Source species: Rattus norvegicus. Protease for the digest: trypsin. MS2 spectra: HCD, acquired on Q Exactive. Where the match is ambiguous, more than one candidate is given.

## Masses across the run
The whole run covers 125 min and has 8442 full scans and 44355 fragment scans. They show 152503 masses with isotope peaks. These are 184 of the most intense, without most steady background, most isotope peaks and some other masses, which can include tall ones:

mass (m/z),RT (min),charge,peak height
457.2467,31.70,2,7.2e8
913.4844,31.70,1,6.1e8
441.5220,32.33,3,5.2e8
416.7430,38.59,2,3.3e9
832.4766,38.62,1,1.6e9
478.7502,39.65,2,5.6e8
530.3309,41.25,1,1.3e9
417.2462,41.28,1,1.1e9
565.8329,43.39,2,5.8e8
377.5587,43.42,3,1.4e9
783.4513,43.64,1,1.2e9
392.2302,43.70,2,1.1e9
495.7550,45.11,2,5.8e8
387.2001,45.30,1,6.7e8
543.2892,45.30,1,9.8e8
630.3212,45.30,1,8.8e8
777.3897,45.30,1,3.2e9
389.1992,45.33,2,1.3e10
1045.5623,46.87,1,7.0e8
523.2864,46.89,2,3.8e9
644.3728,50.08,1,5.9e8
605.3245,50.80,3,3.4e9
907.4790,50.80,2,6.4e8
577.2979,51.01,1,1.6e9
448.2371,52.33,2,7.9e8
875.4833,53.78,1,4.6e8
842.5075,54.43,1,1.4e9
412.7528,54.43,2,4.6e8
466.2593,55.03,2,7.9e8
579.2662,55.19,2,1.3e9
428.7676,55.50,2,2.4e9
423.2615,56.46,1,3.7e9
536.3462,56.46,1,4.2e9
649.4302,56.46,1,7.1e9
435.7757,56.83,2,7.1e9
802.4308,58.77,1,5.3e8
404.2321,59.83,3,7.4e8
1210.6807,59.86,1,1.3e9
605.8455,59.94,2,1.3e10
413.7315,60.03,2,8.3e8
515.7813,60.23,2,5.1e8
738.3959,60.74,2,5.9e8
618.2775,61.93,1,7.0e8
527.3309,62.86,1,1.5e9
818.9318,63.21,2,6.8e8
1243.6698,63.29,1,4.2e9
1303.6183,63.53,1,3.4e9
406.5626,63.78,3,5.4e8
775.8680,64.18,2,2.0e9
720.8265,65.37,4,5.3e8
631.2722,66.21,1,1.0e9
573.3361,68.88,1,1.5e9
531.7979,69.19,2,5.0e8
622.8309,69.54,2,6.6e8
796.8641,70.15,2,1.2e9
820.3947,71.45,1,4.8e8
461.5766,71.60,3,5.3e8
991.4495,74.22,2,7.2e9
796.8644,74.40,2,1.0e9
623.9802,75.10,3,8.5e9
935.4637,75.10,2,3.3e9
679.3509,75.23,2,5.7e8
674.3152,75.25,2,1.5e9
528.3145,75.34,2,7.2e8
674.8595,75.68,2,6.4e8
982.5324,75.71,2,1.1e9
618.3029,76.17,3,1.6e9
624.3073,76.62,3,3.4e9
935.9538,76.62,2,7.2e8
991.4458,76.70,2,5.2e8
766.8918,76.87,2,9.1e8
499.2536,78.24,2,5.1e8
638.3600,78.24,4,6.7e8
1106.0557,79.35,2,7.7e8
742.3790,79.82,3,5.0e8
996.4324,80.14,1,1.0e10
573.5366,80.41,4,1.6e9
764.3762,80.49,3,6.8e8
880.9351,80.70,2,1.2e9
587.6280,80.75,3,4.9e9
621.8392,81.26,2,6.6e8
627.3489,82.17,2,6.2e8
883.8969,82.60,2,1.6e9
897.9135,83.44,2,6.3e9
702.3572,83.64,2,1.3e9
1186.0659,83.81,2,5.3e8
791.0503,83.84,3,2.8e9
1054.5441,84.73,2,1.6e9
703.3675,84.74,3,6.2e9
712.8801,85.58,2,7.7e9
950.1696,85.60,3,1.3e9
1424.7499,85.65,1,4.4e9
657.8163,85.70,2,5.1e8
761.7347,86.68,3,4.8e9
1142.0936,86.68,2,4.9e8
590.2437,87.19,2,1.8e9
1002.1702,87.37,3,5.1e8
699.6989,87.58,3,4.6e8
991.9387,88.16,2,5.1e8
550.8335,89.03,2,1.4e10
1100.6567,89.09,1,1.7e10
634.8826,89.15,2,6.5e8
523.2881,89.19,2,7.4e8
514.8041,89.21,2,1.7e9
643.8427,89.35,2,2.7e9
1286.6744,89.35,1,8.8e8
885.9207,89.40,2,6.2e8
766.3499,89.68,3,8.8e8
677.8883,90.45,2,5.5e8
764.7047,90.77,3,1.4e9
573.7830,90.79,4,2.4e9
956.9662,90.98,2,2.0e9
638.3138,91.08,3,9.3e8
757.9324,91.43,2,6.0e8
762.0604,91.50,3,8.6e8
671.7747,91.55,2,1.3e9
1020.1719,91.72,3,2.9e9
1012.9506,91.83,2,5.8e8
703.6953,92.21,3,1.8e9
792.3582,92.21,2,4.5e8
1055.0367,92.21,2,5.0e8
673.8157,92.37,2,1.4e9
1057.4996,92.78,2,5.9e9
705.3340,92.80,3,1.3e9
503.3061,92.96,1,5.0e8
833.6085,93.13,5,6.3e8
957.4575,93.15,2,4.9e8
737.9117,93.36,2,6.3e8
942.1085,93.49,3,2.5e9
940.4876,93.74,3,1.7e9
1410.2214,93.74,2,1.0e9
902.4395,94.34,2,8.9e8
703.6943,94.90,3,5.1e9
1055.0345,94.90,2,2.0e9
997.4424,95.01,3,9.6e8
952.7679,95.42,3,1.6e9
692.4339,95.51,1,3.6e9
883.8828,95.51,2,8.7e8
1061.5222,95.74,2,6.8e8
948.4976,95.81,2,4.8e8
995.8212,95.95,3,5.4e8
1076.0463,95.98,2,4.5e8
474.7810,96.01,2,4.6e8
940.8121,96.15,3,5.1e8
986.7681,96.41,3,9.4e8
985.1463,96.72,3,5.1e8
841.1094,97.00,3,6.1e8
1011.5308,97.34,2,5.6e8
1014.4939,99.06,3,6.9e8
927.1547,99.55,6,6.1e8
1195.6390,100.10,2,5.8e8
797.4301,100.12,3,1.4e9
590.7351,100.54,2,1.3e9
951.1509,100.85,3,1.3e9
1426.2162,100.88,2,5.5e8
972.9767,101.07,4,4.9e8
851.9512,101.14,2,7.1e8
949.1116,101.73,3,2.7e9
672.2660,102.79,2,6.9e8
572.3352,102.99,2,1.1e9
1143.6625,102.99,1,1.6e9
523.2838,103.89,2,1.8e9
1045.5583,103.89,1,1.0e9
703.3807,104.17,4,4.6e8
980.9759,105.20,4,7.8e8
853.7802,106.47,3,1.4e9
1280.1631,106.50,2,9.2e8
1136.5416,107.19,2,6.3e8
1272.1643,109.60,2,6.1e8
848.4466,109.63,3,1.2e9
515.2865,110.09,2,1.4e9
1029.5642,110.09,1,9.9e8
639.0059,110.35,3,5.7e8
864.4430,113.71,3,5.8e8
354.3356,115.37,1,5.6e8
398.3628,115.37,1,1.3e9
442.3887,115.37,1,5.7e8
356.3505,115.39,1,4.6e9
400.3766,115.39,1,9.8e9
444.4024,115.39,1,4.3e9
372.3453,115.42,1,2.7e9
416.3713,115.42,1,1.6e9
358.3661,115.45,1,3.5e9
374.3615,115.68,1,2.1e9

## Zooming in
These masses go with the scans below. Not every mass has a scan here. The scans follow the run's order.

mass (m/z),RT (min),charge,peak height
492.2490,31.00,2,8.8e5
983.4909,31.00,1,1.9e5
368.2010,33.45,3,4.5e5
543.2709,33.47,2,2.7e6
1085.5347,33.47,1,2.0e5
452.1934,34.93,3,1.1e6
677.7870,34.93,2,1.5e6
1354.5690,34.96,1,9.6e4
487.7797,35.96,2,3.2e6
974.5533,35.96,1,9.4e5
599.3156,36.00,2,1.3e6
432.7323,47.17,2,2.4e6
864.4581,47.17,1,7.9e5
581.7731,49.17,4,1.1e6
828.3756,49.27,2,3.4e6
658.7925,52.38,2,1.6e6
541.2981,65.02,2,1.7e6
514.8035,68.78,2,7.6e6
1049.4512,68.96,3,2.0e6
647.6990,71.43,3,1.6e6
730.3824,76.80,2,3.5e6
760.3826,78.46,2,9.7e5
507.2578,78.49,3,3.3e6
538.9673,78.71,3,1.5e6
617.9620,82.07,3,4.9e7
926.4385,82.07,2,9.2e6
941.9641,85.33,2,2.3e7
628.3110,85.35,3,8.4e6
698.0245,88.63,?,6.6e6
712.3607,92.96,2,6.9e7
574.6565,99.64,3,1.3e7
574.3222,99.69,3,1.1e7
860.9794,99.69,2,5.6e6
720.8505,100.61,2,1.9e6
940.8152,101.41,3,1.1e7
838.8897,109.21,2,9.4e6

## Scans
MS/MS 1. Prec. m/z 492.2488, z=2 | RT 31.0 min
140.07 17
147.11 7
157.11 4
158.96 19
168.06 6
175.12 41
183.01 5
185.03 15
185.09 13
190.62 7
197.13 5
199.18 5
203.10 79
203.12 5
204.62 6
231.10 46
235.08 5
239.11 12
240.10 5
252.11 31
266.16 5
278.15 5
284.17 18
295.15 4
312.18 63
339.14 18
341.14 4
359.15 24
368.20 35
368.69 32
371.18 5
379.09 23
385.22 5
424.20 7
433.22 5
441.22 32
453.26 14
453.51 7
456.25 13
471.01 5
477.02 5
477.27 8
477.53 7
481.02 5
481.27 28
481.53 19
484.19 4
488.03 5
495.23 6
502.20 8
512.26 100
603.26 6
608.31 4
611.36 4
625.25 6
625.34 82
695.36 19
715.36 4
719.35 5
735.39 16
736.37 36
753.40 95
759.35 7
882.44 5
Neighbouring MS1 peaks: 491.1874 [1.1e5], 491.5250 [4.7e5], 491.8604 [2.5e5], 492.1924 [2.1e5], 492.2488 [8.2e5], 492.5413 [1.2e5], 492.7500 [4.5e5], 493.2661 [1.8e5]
Peptide matches:
#1 TEQLAEHR | confident, 99%
Marked peaks:
175.12: y_1
312.18: y_2
441.22: y_3
512.26: y_4
625.34: y_5
753.40: y_6
882.44: y_7
231.10: b_2
359.15: b_3
157.11: y_1-H2O
295.15: y_2-NH3
495.23: y_4-NH3
608.31: y_5-NH3
735.39: y_6-H2O
736.37: y_6-NH3
368.20: y_6-H2O^2
368.69: y_6-NH3^2
341.14: b_3-H2O
203.10: a_2

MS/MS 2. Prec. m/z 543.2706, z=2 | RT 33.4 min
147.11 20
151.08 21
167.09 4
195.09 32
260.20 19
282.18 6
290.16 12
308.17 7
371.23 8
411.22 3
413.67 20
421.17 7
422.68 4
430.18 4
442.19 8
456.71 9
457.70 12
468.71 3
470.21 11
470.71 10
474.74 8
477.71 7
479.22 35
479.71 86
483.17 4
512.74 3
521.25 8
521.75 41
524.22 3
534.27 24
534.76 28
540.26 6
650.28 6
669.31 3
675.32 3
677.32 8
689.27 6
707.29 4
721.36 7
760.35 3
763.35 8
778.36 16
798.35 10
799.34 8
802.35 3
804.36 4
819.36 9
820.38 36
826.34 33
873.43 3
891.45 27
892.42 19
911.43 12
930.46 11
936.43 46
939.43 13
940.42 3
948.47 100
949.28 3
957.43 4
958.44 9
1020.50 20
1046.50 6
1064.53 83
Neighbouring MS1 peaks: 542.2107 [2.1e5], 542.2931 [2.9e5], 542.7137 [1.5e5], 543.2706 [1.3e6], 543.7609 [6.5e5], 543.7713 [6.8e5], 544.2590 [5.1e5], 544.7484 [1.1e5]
Peptide matches:
#1 HGLTHEELK with a sodium ion in place of a proton (+21.982 Da) (unlocalised) | probable, 90%
Marked peaks:
147.11: y_1
260.20: y_2
411.22: y_3
540.26: y_4
677.32: y_5
778.36: y_6
891.45: y_7
948.47: y_8
474.74: y_8^2
195.09: b_2
308.17: b_3
675.32: b_6
826.34: b_7
413.67: b_7^2
939.43: b_8
470.21: b_8^2
760.35: y_6-H2O
873.43: y_7-H2O
930.46: y_8-H2O
290.16: b_3-H2O
167.09: a_2
798.35: a_7
911.43: a_8
534.27: parent-H2O^2
534.76: parent-NH3^2

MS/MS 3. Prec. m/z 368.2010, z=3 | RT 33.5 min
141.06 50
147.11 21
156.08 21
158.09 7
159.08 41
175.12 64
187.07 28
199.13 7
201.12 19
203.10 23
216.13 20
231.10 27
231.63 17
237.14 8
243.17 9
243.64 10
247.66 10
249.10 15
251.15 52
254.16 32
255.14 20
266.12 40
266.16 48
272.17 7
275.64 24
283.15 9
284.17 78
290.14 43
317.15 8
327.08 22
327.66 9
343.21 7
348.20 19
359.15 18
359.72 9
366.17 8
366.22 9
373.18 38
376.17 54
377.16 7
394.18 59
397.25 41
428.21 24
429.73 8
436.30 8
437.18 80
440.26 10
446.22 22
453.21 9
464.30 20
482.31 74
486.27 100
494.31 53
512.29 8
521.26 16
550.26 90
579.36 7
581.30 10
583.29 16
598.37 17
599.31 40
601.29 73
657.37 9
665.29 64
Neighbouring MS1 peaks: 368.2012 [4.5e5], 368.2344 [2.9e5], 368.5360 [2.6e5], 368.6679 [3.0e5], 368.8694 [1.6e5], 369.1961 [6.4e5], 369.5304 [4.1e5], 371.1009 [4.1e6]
Peptide matches:
#1 SKTEYPLHK | confident, 99%
Marked peaks:
147.11: y_1
284.17: y_2
397.25: y_3
199.13: y_3^2
494.31: y_4
247.66: y_4^2
657.37: y_5
216.13: b_2
446.22: b_4
266.16: y_2-H2O
428.21: b_4-H2O

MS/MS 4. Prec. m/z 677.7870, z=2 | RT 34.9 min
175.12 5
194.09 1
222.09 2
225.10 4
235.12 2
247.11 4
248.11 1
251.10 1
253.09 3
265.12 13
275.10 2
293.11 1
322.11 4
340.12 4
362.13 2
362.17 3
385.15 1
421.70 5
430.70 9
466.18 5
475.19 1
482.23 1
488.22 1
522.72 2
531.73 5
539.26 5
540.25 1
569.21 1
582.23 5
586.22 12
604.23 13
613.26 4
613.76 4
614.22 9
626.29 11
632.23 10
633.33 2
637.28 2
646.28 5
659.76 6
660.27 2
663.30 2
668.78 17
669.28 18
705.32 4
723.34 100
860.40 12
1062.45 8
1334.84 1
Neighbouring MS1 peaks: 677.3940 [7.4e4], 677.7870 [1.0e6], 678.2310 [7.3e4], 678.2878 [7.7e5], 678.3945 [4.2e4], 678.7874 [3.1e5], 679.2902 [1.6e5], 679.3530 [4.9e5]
Peptide matches:
#1 EYSDHPSGGSYR | confident, 99%
Marked peaks:
175.12: y_1
482.23: y_4
539.26: y_5
626.29: y_6
723.34: y_7
362.17: y_7^2
860.40: y_8
430.70: y_8^2
488.22: y_9^2
1062.45: y_10
531.73: y_10^2
613.26: y_11^2
293.11: b_2
632.23: b_5
705.32: y_7-H2O
421.70: y_8-H2O^2
522.72: y_10-H2O^2
275.10: b_2-H2O
362.13: b_3-H2O
614.22: b_5-H2O
265.12: a_2
604.23: a_5
668.78: parent-H2O^2
669.28: parent-NH3^2
225.10: int(DH-CO)
235.12: int(HP)
251.10: int(YS)
253.09: int(DH)
322.11: int(SDH-H2O)
340.12: int(SDH)
613.76: y_11^2 iso1

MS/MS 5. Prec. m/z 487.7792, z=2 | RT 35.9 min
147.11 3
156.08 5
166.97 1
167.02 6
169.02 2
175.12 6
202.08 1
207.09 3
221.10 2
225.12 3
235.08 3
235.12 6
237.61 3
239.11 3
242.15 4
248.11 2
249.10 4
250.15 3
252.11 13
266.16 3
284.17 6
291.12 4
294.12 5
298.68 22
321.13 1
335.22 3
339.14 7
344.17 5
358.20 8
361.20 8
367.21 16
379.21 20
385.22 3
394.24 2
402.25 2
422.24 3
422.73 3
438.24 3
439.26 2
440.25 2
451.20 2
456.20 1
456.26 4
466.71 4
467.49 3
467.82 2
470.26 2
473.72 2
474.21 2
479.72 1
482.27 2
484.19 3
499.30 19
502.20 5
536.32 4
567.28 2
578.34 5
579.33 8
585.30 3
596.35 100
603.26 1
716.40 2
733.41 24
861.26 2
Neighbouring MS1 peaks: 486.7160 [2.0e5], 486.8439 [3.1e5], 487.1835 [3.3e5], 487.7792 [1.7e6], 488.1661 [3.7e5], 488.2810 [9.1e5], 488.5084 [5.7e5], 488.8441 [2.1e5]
Peptide matches:
#1 LQHPPAGVR | confident, 99%
Marked peaks:
175.12: y_1
402.25: y_4
499.30: y_5
250.15: y_5^2
596.35: y_6
298.68: y_6^2
733.41: y_7
367.21: y_7^2
242.15: b_2
379.21: b_3
385.22: y_4-NH3
482.27: y_5-NH3
579.33: y_6-NH3
422.73: y_8-NH3^2
225.12: b_2-NH3
361.20: b_3-H2O
235.12: int(HP)
422.24: int(PPAGV)

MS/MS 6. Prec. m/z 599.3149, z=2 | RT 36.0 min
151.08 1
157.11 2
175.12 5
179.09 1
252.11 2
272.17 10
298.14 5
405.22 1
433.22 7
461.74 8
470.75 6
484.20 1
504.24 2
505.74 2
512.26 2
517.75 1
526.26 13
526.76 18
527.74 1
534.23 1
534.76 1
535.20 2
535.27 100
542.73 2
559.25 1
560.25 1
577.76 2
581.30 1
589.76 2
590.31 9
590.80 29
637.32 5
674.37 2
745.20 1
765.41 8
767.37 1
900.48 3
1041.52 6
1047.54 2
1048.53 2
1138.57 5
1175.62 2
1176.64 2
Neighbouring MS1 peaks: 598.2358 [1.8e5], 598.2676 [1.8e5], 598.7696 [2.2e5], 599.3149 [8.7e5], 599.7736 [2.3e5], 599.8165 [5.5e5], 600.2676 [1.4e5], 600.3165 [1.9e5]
Peptide matches:
#1 RFEKPLEEK, carrying a sodium ion in place of a proton (+21.982 Da) at an undetermined site | probable, 90%
Marked peaks:
298.14: y_2
637.32: y_5
765.41: y_6
1041.52: y_8
433.22: b_3
900.48: b_7
526.26: b_8^2
512.26: y_8-H2O^2
517.75: b_8-NH3^2
405.22: a_3
590.31: parent-H2O^2
590.80: parent-NH3^2

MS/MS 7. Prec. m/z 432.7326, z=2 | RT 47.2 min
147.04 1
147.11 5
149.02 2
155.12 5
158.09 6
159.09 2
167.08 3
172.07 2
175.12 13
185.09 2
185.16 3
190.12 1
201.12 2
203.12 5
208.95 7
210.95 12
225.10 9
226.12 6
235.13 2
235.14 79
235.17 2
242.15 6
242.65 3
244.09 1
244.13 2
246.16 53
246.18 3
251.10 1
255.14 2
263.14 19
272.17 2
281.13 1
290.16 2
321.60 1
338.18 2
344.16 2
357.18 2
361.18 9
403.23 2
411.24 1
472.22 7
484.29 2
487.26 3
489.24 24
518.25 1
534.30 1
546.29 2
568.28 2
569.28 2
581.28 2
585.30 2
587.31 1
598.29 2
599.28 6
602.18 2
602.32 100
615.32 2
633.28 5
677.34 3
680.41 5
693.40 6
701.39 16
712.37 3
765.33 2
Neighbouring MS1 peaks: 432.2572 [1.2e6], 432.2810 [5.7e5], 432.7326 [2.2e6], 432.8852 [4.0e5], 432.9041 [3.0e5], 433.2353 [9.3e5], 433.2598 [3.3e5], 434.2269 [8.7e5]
Peptide matches:
#1 YVLQDAR | confident, 99%
Marked peaks:
175.12: y_1
246.16: y_2
361.18: y_3
489.24: y_4
602.32: y_5
701.39: y_6
263.14: b_2
158.09: y_1-NH3
344.16: y_3-NH3
472.22: y_4-NH3
585.30: y_5-NH3
235.14: a_2
242.15: int(LQ)
244.09: int(QD)
357.18: int(LQD)

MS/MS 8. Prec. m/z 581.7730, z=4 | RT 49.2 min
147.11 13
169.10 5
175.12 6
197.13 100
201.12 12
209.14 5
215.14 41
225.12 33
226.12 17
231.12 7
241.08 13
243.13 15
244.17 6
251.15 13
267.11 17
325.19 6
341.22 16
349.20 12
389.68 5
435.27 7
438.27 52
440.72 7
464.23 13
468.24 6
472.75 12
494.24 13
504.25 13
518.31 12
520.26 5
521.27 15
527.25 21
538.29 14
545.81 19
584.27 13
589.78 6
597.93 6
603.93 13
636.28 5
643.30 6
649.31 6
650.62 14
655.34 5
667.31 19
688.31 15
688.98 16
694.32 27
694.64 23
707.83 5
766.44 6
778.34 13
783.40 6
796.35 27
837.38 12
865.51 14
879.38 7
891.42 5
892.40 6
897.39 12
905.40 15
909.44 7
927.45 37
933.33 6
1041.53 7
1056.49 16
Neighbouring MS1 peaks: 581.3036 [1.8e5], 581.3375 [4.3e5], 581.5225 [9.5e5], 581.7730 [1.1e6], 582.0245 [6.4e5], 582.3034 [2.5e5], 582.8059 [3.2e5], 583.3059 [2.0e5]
Peptide matches:
#1 ELGTLHEEETQEGSQKHEEL at M+1 | confident, 99%
Marked peaks:
527.25: y_4
655.34: y_5
783.40: y_6
927.45: y_8
464.23: y_8^2
1056.49: y_9
643.30: y_11^2
707.83: y_12^2
905.40: y_15^2
603.93: y_15^3
694.32: y_18^3
243.13: b_2
909.44: b_8
688.31: b_18^3
584.27: y_10-NH3^2
225.12: b_2-H2O
891.42: b_8-H2O
215.14: a_2

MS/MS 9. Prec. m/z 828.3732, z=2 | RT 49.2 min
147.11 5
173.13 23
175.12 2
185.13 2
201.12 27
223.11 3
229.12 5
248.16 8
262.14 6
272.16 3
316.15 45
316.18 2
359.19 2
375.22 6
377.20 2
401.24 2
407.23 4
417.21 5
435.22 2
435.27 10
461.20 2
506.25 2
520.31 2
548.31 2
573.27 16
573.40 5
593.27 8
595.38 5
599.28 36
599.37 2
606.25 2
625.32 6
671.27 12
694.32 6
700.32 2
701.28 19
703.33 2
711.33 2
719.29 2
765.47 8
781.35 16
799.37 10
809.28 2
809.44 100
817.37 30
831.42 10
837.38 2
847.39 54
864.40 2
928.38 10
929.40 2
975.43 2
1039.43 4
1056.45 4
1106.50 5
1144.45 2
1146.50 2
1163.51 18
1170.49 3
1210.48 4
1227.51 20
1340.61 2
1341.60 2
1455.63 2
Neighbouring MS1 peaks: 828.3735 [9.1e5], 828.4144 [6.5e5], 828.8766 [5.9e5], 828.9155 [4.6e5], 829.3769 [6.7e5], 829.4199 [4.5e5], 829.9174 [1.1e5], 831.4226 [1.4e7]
Peptide matches:
#1 SLDIGNQM[Oxidation]STSEETK | confident, 99%
Marked peaks:
147.11: y_1
248.16: y_2
377.20: y_3
506.25: y_4
593.27: y_5
694.32: y_6
781.35: y_7
928.38: y_8
1056.45: y_9
1170.49: y_10
1227.51: y_11
1455.63: y_13
201.12: b_2
316.15: b_3
359.19: y_3-H2O
864.40: y_8-CH4SO
1039.43: y_9-NH3
1163.51: y_11-CH4SO
1210.48: y_11-NH3
711.33: b_7-NH3
173.13: a_2

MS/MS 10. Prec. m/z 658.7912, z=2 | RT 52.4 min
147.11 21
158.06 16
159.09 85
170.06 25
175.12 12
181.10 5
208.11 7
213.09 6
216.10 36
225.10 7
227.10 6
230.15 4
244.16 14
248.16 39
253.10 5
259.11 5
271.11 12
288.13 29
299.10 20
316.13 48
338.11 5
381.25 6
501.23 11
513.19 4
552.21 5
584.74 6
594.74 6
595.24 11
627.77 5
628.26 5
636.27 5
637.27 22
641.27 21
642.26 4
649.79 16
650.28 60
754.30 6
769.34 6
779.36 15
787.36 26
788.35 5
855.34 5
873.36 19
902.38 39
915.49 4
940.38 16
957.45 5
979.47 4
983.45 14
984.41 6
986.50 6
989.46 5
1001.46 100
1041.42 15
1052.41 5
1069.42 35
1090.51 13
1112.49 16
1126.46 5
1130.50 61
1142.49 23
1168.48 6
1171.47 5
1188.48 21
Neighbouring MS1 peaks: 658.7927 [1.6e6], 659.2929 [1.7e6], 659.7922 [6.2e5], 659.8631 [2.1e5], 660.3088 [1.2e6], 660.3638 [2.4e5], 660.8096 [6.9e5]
Peptide matches:
#1 WEVDEMKETK plus a sodium ion in place of a proton (+21.982 Da), site not determined | probable, 90%
Marked peaks:
147.11: y_1
248.16: y_2
787.36: y_6
902.38: y_7
1001.46: y_8
501.23: y_8^2
1130.50: y_9
316.13: b_2
1069.42: b_8
230.15: y_2-H2O
769.34: y_6-H2O
983.45: y_8-H2O
1112.49: y_9-H2O
288.13: a_2
649.79: parent-H2O^2
650.28: parent-NH3^2
159.09: imm W

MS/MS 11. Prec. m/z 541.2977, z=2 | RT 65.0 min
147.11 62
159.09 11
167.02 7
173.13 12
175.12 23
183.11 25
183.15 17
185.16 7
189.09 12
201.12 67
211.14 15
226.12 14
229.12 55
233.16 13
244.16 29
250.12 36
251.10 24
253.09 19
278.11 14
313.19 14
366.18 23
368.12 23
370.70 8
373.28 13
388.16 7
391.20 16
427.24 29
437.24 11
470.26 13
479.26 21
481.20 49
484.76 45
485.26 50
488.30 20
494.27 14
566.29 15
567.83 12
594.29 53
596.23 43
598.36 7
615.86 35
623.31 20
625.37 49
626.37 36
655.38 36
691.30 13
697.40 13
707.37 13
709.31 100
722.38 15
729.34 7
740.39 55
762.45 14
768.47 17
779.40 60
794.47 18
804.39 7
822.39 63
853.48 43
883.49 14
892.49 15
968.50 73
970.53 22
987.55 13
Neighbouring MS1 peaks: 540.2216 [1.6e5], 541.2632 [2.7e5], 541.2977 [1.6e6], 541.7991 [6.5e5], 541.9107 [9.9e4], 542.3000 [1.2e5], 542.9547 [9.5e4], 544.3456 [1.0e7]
Peptide matches:
#1 IDLDHDLIK | confident, 99%
Marked peaks:
147.11: y_1
373.28: y_3
488.30: y_4
625.37: y_5
313.19: y_5^2
740.39: y_6
370.70: y_6^2
853.48: y_7
427.24: y_7^2
968.50: y_8
484.76: y_8^2
229.12: b_2
594.29: b_5
709.31: b_6
822.39: b_7
722.38: y_6-H2O
691.30: b_6-H2O
804.39: b_7-H2O
201.12: a_2
566.29: a_5
253.09: int(DH)
366.18: int(LDH)
368.12: int(DHD)
479.26: int(HDLI)
481.20: int(DLDH)
485.26: y_8^2 iso1

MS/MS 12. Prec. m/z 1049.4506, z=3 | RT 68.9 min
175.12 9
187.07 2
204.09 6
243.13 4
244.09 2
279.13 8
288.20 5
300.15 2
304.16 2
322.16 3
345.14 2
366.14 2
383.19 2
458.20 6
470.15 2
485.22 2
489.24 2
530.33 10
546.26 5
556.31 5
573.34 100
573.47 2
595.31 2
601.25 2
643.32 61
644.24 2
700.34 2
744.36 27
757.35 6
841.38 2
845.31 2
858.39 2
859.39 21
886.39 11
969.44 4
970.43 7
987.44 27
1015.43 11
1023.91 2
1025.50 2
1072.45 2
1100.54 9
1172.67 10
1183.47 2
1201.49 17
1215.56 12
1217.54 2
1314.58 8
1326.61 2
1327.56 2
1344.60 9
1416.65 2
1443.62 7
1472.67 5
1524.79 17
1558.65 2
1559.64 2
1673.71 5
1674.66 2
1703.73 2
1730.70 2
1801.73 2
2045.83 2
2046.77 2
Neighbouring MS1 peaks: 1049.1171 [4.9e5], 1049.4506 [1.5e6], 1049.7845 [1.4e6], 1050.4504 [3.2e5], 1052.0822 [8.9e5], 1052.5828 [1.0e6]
Peptide matches:
#1 GREDGELEEGELEDDGAEDIQDTPGGQER at M+1 | confident, 99%
Marked peaks:
175.12: y_1
304.16: y_2
489.24: y_4
546.26: y_5
643.32: y_6
322.16: y_6^2
744.36: y_7
859.39: y_8
987.44: y_9
1100.54: y_10
1215.56: y_11
1344.60: y_12
1472.67: y_14
458.20: b_4
757.35: b_7
886.39: b_8
1015.43: b_9
1072.45: b_10
1201.49: b_11
601.25: b_11^2
1314.58: b_12
1443.62: b_13
1558.65: b_14
1730.70: b_16
1801.73: b_17
841.38: y_8-H2O
969.44: y_9-H2O
970.43: y_9-NH3
485.22: y_9-H2O^2
1327.56: y_12-NH3
1183.47: b_11-H2O
858.39: a_8
187.07: int(GE)
243.13: int(EL)
244.09: int(QD)
300.15: int(GEL)
345.14: int(QDT)

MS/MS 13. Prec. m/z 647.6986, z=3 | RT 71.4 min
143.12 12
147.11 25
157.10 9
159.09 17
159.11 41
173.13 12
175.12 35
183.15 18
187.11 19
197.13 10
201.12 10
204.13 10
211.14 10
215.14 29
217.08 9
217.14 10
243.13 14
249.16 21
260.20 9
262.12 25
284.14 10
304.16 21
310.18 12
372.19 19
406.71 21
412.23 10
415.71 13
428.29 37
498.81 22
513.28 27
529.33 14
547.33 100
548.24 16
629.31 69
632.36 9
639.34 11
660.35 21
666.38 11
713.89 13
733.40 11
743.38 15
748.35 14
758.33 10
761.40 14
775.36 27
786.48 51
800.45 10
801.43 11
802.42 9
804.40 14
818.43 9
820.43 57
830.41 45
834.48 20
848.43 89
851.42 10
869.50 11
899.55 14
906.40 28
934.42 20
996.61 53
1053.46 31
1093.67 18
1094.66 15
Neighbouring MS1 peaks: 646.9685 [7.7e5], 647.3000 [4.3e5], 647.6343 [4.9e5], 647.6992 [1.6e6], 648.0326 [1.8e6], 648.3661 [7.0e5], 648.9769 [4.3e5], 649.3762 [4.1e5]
Peptide matches:
#1 RSPATFTSPPIGTVTPALK | confident, 99%
Marked peaks:
147.11: y_1
260.20: y_2
428.29: y_4
529.33: y_5
786.48: y_8
899.55: y_9
996.61: y_10
498.81: y_10^2
1093.67: y_11
547.33: y_11^2
412.23: b_4
513.28: b_5
660.35: b_6
761.40: b_7
848.43: b_8
743.38: b_7-H2O
372.19: b_7-H2O^2
830.41: b_8-H2O
415.71: b_8-H2O^2
632.36: a_6
733.40: a_7
820.43: a_8
173.13: int(TV-CO)
183.15: int(PI-CO)
201.12: int(TV)
211.14: int(PI)

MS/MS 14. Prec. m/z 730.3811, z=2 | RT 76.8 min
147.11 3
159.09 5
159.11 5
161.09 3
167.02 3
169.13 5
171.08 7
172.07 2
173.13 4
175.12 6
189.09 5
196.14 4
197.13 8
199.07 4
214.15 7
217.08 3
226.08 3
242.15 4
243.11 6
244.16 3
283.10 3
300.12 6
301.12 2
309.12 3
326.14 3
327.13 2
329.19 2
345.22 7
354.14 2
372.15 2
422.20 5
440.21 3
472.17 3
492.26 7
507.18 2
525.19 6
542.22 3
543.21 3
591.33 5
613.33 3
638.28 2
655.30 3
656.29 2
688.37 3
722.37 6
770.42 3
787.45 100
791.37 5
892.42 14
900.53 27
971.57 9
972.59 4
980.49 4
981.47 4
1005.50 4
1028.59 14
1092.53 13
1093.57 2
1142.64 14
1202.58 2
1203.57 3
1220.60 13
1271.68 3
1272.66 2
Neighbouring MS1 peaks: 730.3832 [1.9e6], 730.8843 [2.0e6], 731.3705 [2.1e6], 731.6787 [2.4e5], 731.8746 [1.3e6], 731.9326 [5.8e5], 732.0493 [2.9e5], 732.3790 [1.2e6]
Peptide matches:
#1 TSENGALPVVSVMR | confident, 99%
Marked peaks:
175.12: y_1
492.26: y_4
591.33: y_5
787.45: y_7
900.53: y_8
971.57: y_9
1028.59: y_10
1142.64: y_11
1271.68: y_12
189.09: b_2
770.42: y_7-NH3
171.08: b_2-H2O
300.12: b_3-H2O
472.17: b_5-NH3
542.22: b_6-H2O
543.21: b_6-NH3
655.30: b_7-H2O
656.29: b_7-NH3
161.09: a_2
169.13: int(PV-CO)
172.07: int(NG)
197.13: int(PV)
199.07: int(SE-H2O)
217.08: int(SE)
242.15: int(GAL)
243.11: int(NGA)
283.10: int(ENG-H2O)
301.12: int(ENG)
372.15: int(ENGA)

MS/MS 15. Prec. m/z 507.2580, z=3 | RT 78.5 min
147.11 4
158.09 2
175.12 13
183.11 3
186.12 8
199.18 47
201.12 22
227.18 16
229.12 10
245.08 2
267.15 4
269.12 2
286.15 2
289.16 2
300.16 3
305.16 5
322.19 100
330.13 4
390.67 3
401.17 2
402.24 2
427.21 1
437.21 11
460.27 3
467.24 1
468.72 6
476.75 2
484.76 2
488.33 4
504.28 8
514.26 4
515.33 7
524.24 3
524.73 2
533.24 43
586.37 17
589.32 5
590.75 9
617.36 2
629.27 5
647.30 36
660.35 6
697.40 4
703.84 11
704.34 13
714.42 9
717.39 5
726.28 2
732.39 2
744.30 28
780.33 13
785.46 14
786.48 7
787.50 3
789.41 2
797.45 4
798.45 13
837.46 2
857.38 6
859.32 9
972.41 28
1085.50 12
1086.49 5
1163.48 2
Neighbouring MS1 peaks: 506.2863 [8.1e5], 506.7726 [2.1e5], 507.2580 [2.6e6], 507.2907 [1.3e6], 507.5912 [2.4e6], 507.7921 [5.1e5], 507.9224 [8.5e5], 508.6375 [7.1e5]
Peptide matches:
#1 LLLDERPMDDFR | confident, 99%
Marked peaks:
175.12: y_1
322.19: y_2
437.21: y_3
780.33: y_6
390.67: y_6^2
468.72: y_7^2
533.24: y_8^2
590.75: y_9^2
647.30: y_10^2
703.84: y_11^2
227.18: b_2
484.76: b_8^2
158.09: y_1-NH3
305.16: y_2-NH3
524.24: y_8-H2O^2
524.73: y_8-NH3^2
1163.48: y_9-NH3
199.18: a_2
201.12: int(LD-CO)
229.12: int(LD)
245.08: int(DE)
286.15: int(ER)
514.26: int(LDER)
704.34: y_11^2 iso1

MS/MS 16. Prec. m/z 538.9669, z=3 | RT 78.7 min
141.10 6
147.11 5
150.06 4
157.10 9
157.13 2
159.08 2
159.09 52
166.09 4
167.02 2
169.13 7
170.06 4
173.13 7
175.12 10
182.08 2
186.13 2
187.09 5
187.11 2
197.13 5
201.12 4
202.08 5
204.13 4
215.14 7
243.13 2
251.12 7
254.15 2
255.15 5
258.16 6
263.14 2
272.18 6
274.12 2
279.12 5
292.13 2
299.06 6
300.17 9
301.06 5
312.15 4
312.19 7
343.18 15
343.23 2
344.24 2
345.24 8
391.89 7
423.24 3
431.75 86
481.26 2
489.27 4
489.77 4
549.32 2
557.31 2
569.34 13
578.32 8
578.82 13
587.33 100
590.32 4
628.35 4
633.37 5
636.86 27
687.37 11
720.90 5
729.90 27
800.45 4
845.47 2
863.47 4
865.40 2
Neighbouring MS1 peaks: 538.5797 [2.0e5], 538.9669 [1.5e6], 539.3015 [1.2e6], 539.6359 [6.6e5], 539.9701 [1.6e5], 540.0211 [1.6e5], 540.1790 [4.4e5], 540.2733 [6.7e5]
Peptide matches:
#1 [Carbamyl]-IWVPVDHRPSLPR | probable, 85%
Marked peaks:
175.12: y_1
569.34: y_5
431.75: y_7^2
489.27: y_8^2
587.33: y_10^2
391.89: y_10^3
636.86: y_11^2
729.90: y_12^2
157.10: b_1
343.18: b_2
720.90: b_12^2
845.47: y_7-NH3
423.24: y_7-NH3^2
578.32: y_10-H2O^2
578.82: y_10-NH3^2
628.35: y_11-NH3^2
169.13: int(VP-CO)
173.13: int(SL-CO)
197.13: int(VP)
201.12: int(SL)
312.15: int(PVD)
159.09: imm W
489.77: y_8^2 iso1

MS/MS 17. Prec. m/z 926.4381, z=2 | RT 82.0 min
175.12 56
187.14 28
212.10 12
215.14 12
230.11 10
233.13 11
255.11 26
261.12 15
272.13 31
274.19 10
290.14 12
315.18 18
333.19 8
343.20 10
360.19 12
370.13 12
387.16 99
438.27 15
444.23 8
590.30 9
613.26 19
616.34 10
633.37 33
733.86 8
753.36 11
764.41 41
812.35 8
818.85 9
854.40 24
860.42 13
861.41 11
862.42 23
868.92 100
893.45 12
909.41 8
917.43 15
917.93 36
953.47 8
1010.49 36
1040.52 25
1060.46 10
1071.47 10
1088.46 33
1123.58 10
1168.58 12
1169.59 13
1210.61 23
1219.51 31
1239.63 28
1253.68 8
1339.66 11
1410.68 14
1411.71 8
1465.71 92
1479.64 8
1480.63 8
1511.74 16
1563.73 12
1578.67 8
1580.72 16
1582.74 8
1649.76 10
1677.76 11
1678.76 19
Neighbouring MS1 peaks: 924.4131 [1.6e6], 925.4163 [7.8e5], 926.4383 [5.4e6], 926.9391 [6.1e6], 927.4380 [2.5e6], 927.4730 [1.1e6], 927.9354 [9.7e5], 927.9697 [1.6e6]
Peptide matches:
#1 DRDPEAQFEMPYVVR | confident, 99%
Marked peaks:
175.12: y_1
274.19: y_2
633.37: y_5
764.41: y_6
893.45: y_7
1040.52: y_8
1168.58: y_9
1239.63: y_10
1465.71: y_12
1580.72: y_13
868.92: y_14^2
272.13: b_2
387.16: b_3
613.26: b_5
812.35: b_7
1088.46: b_9
1219.51: b_10
1578.67: b_13
1677.76: b_14
616.34: y_5-NH3
1563.73: y_13-NH3
860.42: y_14-NH3^2
255.11: b_2-NH3
370.13: b_3-NH3
1060.46: a_9
1649.76: a_14
917.43: parent-H2O^2
917.93: parent-NH3^2
233.13: int(PY-CO)
261.12: int(PY)
360.19: int(PYV)
1169.59: y_9 iso1
1678.76: b_14 iso1

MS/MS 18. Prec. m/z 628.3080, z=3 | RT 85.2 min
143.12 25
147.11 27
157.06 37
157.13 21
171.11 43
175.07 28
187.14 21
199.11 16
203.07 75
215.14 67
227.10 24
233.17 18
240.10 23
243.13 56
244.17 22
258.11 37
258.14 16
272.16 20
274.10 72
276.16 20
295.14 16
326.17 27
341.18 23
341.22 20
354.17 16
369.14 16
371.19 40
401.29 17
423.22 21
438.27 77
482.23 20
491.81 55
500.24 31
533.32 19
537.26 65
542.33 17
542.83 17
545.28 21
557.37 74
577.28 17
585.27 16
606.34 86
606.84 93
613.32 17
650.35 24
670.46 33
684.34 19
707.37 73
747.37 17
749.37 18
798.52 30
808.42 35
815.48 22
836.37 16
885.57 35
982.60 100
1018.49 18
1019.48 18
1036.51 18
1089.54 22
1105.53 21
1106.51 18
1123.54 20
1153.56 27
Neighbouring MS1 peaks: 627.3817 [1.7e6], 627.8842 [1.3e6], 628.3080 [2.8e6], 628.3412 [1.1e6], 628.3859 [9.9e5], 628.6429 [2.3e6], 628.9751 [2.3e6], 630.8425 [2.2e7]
Peptide matches:
#1 LEQELFSGGNTGINFEK | probable, 90%
Marked peaks:
147.11: y_1
276.16: y_2
423.22: y_3
537.26: y_4
650.35: y_5
707.37: y_6
808.42: y_7
1036.51: y_10
1123.54: y_11
243.13: b_2
371.19: b_3
500.24: b_4
613.32: b_5
258.14: y_2-H2O
1018.49: y_10-H2O
1019.48: y_10-NH3
1105.53: y_11-H2O
1106.51: y_11-NH3
354.17: b_3-NH3
482.23: b_4-H2O
215.14: a_2
272.16: int(TGI)

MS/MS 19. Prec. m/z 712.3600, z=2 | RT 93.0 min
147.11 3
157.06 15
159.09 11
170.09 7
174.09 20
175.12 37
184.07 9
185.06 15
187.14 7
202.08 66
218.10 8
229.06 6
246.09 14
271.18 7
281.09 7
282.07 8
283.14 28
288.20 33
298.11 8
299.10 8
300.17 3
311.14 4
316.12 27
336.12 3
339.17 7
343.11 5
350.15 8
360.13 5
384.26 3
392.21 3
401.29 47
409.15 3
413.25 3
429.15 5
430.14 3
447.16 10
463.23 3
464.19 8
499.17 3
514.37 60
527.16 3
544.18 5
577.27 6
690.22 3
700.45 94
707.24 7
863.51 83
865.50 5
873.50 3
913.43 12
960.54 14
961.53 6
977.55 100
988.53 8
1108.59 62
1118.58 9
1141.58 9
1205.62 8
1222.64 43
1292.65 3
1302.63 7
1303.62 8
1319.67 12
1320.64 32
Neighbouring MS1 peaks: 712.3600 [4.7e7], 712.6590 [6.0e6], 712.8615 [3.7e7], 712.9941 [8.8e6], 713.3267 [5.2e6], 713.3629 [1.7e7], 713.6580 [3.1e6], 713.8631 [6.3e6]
Peptide matches:
#1 NSNMNYWLIIR | confident, 99%
Marked peaks:
175.12: y_1
288.20: y_2
401.29: y_3
514.37: y_4
700.45: y_5
863.51: y_6
977.55: y_7
1108.59: y_8
1222.64: y_9
202.08: b_2
316.12: b_3
447.16: b_4
271.18: y_2-NH3
384.26: y_3-NH3
1205.62: y_9-NH3
1292.65: y_10-NH3
184.07: b_2-H2O
185.06: b_2-NH3
298.11: b_3-H2O
299.10: b_3-NH3
429.15: b_4-H2O
430.14: b_4-NH3
544.18: b_5-NH3
707.24: b_6-NH3
174.09: a_2
218.10: int(NM-CO)
246.09: int(NM)
300.17: int(WL)
350.15: int(YW)
360.13: int(NMN)
409.15: int(MNY)
413.25: int(WLI)
463.23: int(YWL)
464.19: int(NYW)
577.27: int(NYWL)
159.09: imm W

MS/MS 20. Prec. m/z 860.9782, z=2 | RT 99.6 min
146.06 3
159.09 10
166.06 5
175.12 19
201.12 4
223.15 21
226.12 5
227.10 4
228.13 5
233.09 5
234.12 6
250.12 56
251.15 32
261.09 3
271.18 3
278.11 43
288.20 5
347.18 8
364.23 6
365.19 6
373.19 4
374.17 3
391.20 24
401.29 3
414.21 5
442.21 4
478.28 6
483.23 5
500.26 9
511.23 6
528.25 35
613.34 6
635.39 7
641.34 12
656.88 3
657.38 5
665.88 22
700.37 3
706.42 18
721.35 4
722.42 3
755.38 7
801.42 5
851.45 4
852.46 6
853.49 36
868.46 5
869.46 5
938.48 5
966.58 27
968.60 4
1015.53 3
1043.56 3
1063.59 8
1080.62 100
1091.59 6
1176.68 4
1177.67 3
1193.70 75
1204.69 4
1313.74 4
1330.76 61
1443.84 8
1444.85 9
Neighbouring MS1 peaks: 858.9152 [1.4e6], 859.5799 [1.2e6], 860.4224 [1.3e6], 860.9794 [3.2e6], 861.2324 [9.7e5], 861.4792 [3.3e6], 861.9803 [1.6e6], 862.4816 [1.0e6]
Peptide matches:
#1 NYIHLNLFASFILR | confident, 99%
Marked peaks:
175.12: y_1
288.20: y_2
401.29: y_3
635.39: y_5
706.42: y_6
853.49: y_7
966.58: y_8
1080.62: y_9
1193.70: y_10
1330.76: y_11
665.88: y_11^2
1443.84: y_12
722.42: y_12^2
278.11: b_2
391.20: b_3
528.25: b_4
641.34: b_5
755.38: b_6
868.46: b_7
1015.53: b_8
271.18: y_2-NH3
1063.59: y_9-NH3
1176.68: y_10-NH3
1313.74: y_11-NH3
656.88: y_11-H2O^2
261.09: b_2-NH3
373.19: b_3-H2O
374.17: b_3-NH3
511.23: b_4-NH3
851.45: b_7-NH3
250.12: a_2
500.26: a_4
613.34: a_5
852.46: parent-NH3^2
223.15: int(IH-CO)
228.13: int(LN)
251.15: int(IH)
364.23: int(IHL)
365.19: int(HLN)
414.21: int(YIH)
478.28: int(IHLN)
869.46: b_7 iso1
1444.85: y_12 iso1

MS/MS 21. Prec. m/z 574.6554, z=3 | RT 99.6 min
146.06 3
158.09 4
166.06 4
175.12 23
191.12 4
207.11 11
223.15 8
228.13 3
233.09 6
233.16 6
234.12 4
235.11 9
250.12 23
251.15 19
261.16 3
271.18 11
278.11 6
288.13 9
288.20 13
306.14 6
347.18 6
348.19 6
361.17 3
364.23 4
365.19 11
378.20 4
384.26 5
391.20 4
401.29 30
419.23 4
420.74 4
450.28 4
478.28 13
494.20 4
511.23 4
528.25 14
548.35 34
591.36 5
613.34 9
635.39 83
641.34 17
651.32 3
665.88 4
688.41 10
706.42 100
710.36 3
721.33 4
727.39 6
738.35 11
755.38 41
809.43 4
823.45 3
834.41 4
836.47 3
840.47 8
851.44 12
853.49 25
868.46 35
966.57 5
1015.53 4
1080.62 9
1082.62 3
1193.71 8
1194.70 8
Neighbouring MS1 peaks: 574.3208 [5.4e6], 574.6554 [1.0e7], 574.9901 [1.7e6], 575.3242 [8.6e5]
Peptide matches:
#1 NYIHLNLFASFILR at M+1 | confident, 99%
Marked peaks:
175.12: y_1
288.20: y_2
401.29: y_3
548.35: y_4
635.39: y_5
706.42: y_6
853.49: y_7
966.57: y_8
1080.62: y_9
665.88: y_11^2
278.11: b_2
391.20: b_3
528.25: b_4
641.34: b_5
755.38: b_6
378.20: b_6^2
868.46: b_7
1015.53: b_8
158.09: y_1-NH3
271.18: y_2-NH3
384.26: y_3-NH3
688.41: y_6-H2O
511.23: b_4-NH3
738.35: b_6-NH3
851.44: b_7-NH3
250.12: a_2
613.34: a_5
840.47: a_7
207.11: int(SF-CO)
223.15: int(IH-CO)
228.13: int(LN)
233.16: int(LF-CO)
235.11: int(SF)
251.15: int(IH)
261.16: int(LF)
288.13: int(FAS-H2O)
306.14: int(FAS)
348.19: int(SFI)
364.23: int(IHL)
365.19: int(HLN)
419.23: int(LFAS)
478.28: int(IHLN)

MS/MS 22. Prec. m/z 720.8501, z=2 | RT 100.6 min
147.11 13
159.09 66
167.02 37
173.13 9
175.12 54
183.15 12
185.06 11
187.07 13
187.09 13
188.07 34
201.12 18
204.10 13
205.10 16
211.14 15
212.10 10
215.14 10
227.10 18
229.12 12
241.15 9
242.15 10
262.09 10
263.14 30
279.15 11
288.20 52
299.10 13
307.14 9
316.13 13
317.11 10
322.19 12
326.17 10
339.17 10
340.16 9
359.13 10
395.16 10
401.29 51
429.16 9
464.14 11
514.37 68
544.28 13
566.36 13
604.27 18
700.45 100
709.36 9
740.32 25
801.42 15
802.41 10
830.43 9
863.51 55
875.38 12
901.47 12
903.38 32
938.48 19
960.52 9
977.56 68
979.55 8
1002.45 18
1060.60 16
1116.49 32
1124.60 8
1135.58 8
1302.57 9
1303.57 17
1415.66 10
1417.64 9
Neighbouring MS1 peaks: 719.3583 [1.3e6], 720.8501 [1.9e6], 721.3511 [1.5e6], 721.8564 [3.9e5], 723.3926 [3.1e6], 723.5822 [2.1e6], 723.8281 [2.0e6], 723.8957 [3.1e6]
Relative to scan 19, the neutral mass is about 16.98 Da heavier. Shared peaks include scan 19's y_1, y_2, y_3, y_4, y_5, y_6 and y_7. Moved by the same mass: that scan's b_4 to 464.14.
Peptide matches:
#1 N[Deamidated]SNM[Oxidation]NYWLIIR | probable, 90%
#2 NSN[Deamidated]M[Oxidation]NYWLIIR | unlikely, 10%
Localization is not certain.
Marked peaks for the first candidate:
175.12: y_1
288.20: y_2
401.29: y_3
514.37: y_4
700.45: y_5
863.51: y_6
977.56: y_7
1124.60: y_8
317.11: b_3
464.14: b_4
960.52: y_7-NH3
1060.60: y_8-CH4SO
185.06: b_2-H2O
299.10: b_3-H2O
262.09: int(NM[Oxidation])
159.09: imm W

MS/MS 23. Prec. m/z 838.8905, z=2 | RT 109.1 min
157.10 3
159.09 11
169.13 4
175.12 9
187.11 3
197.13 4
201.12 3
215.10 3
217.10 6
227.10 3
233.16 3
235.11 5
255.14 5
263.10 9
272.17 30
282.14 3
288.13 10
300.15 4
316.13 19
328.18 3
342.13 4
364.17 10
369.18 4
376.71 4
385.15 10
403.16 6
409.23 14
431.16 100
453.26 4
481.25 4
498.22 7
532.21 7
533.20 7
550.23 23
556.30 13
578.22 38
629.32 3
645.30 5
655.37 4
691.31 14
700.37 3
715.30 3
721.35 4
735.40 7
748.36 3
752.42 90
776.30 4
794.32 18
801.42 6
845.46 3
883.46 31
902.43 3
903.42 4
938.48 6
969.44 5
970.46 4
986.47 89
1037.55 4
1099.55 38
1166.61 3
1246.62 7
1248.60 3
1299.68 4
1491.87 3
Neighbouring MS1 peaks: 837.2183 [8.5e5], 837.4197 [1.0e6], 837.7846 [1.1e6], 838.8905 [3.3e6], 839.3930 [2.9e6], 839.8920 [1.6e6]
Peptide matches:
#1 [Gln->pyro-Glu]-QGFDFLCMPVFHPR | confident, 99%
Marked peaks:
175.12: y_1
272.17: y_2
409.23: y_3
556.30: y_4
655.37: y_5
752.42: y_6
883.46: y_7
986.47: y_8
1099.55: y_9
1246.62: y_10
316.13: b_3
431.16: b_4
578.22: b_5
691.31: b_6
794.32: b_7
255.14: y_2-NH3
735.40: y_6-NH3
969.44: y_8-NH3
776.30: b_7-H2O
288.13: a_3
403.16: a_4
550.23: a_5
169.13: int(PV-CO)
197.13: int(PV)
217.10: int(LC)
235.11: int(FD-CO)
263.10: int(FD)
364.17: int(FLC)
481.25: int(PVFH)

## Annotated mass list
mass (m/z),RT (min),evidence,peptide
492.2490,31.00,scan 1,TEQLAEHR
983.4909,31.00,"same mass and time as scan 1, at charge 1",TEQLAEHR
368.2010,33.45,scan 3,SKTEYPLHK
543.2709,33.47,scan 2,"HGLTHEELK, carrying a sodium ion in place of a proton (+21.982 Da) at an undetermined site"
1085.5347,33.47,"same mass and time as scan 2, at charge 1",HGLTHEELK with a sodium ion in place of a proton (+21.982 Da) (unlocalised)
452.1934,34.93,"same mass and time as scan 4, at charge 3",EYSDHPSGGSYR
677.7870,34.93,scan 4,EYSDHPSGGSYR
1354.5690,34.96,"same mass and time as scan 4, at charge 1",EYSDHPSGGSYR
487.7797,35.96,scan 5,LQHPPAGVR
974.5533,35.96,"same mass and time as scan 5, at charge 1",LQHPPAGVR
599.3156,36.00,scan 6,RFEKPLEEK + a sodium ion in place of a proton (+21.982 Da) (site open)
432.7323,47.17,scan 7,YVLQDAR
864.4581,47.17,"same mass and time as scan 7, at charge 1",YVLQDAR
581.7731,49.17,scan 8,ELGTLHEEETQEGSQKHEEL at M+1
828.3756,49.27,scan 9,SLDIGNQM[Oxidation]STSEETK
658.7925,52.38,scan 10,"WEVDEMKETK and a sodium ion in place of a proton (+21.982 Da), position not fixed by the fragments"
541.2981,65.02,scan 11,IDLDHDLIK
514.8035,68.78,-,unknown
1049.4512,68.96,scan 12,GREDGELEEGELEDDGAEDIQDTPGGQER at M+1
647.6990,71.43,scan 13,RSPATFTSPPIGTVTPALK
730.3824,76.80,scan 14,TSENGALPVVSVMR
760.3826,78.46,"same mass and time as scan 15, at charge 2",LLLDERPMDDFR
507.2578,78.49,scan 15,LLLDERPMDDFR
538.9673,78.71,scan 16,[Carbamyl]-IWVPVDHRPSLPR
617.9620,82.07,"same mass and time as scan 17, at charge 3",DRDPEAQFEMPYVVR
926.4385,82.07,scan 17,DRDPEAQFEMPYVVR
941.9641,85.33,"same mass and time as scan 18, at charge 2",LEQELFSGGNTGINFEK
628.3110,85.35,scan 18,LEQELFSGGNTGINFEK
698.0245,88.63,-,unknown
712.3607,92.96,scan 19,NSNMNYWLIIR
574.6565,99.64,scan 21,NYIHLNLFASFILR at M+1
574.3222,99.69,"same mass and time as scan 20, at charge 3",NYIHLNLFASFILR
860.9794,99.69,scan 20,NYIHLNLFASFILR
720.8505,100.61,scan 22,N[Deamidated]SNM[Oxidation]NYWLIIR (site uncertain)
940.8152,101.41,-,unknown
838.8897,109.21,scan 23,[Gln->pyro-Glu]-QGFDFLCMPVFHPR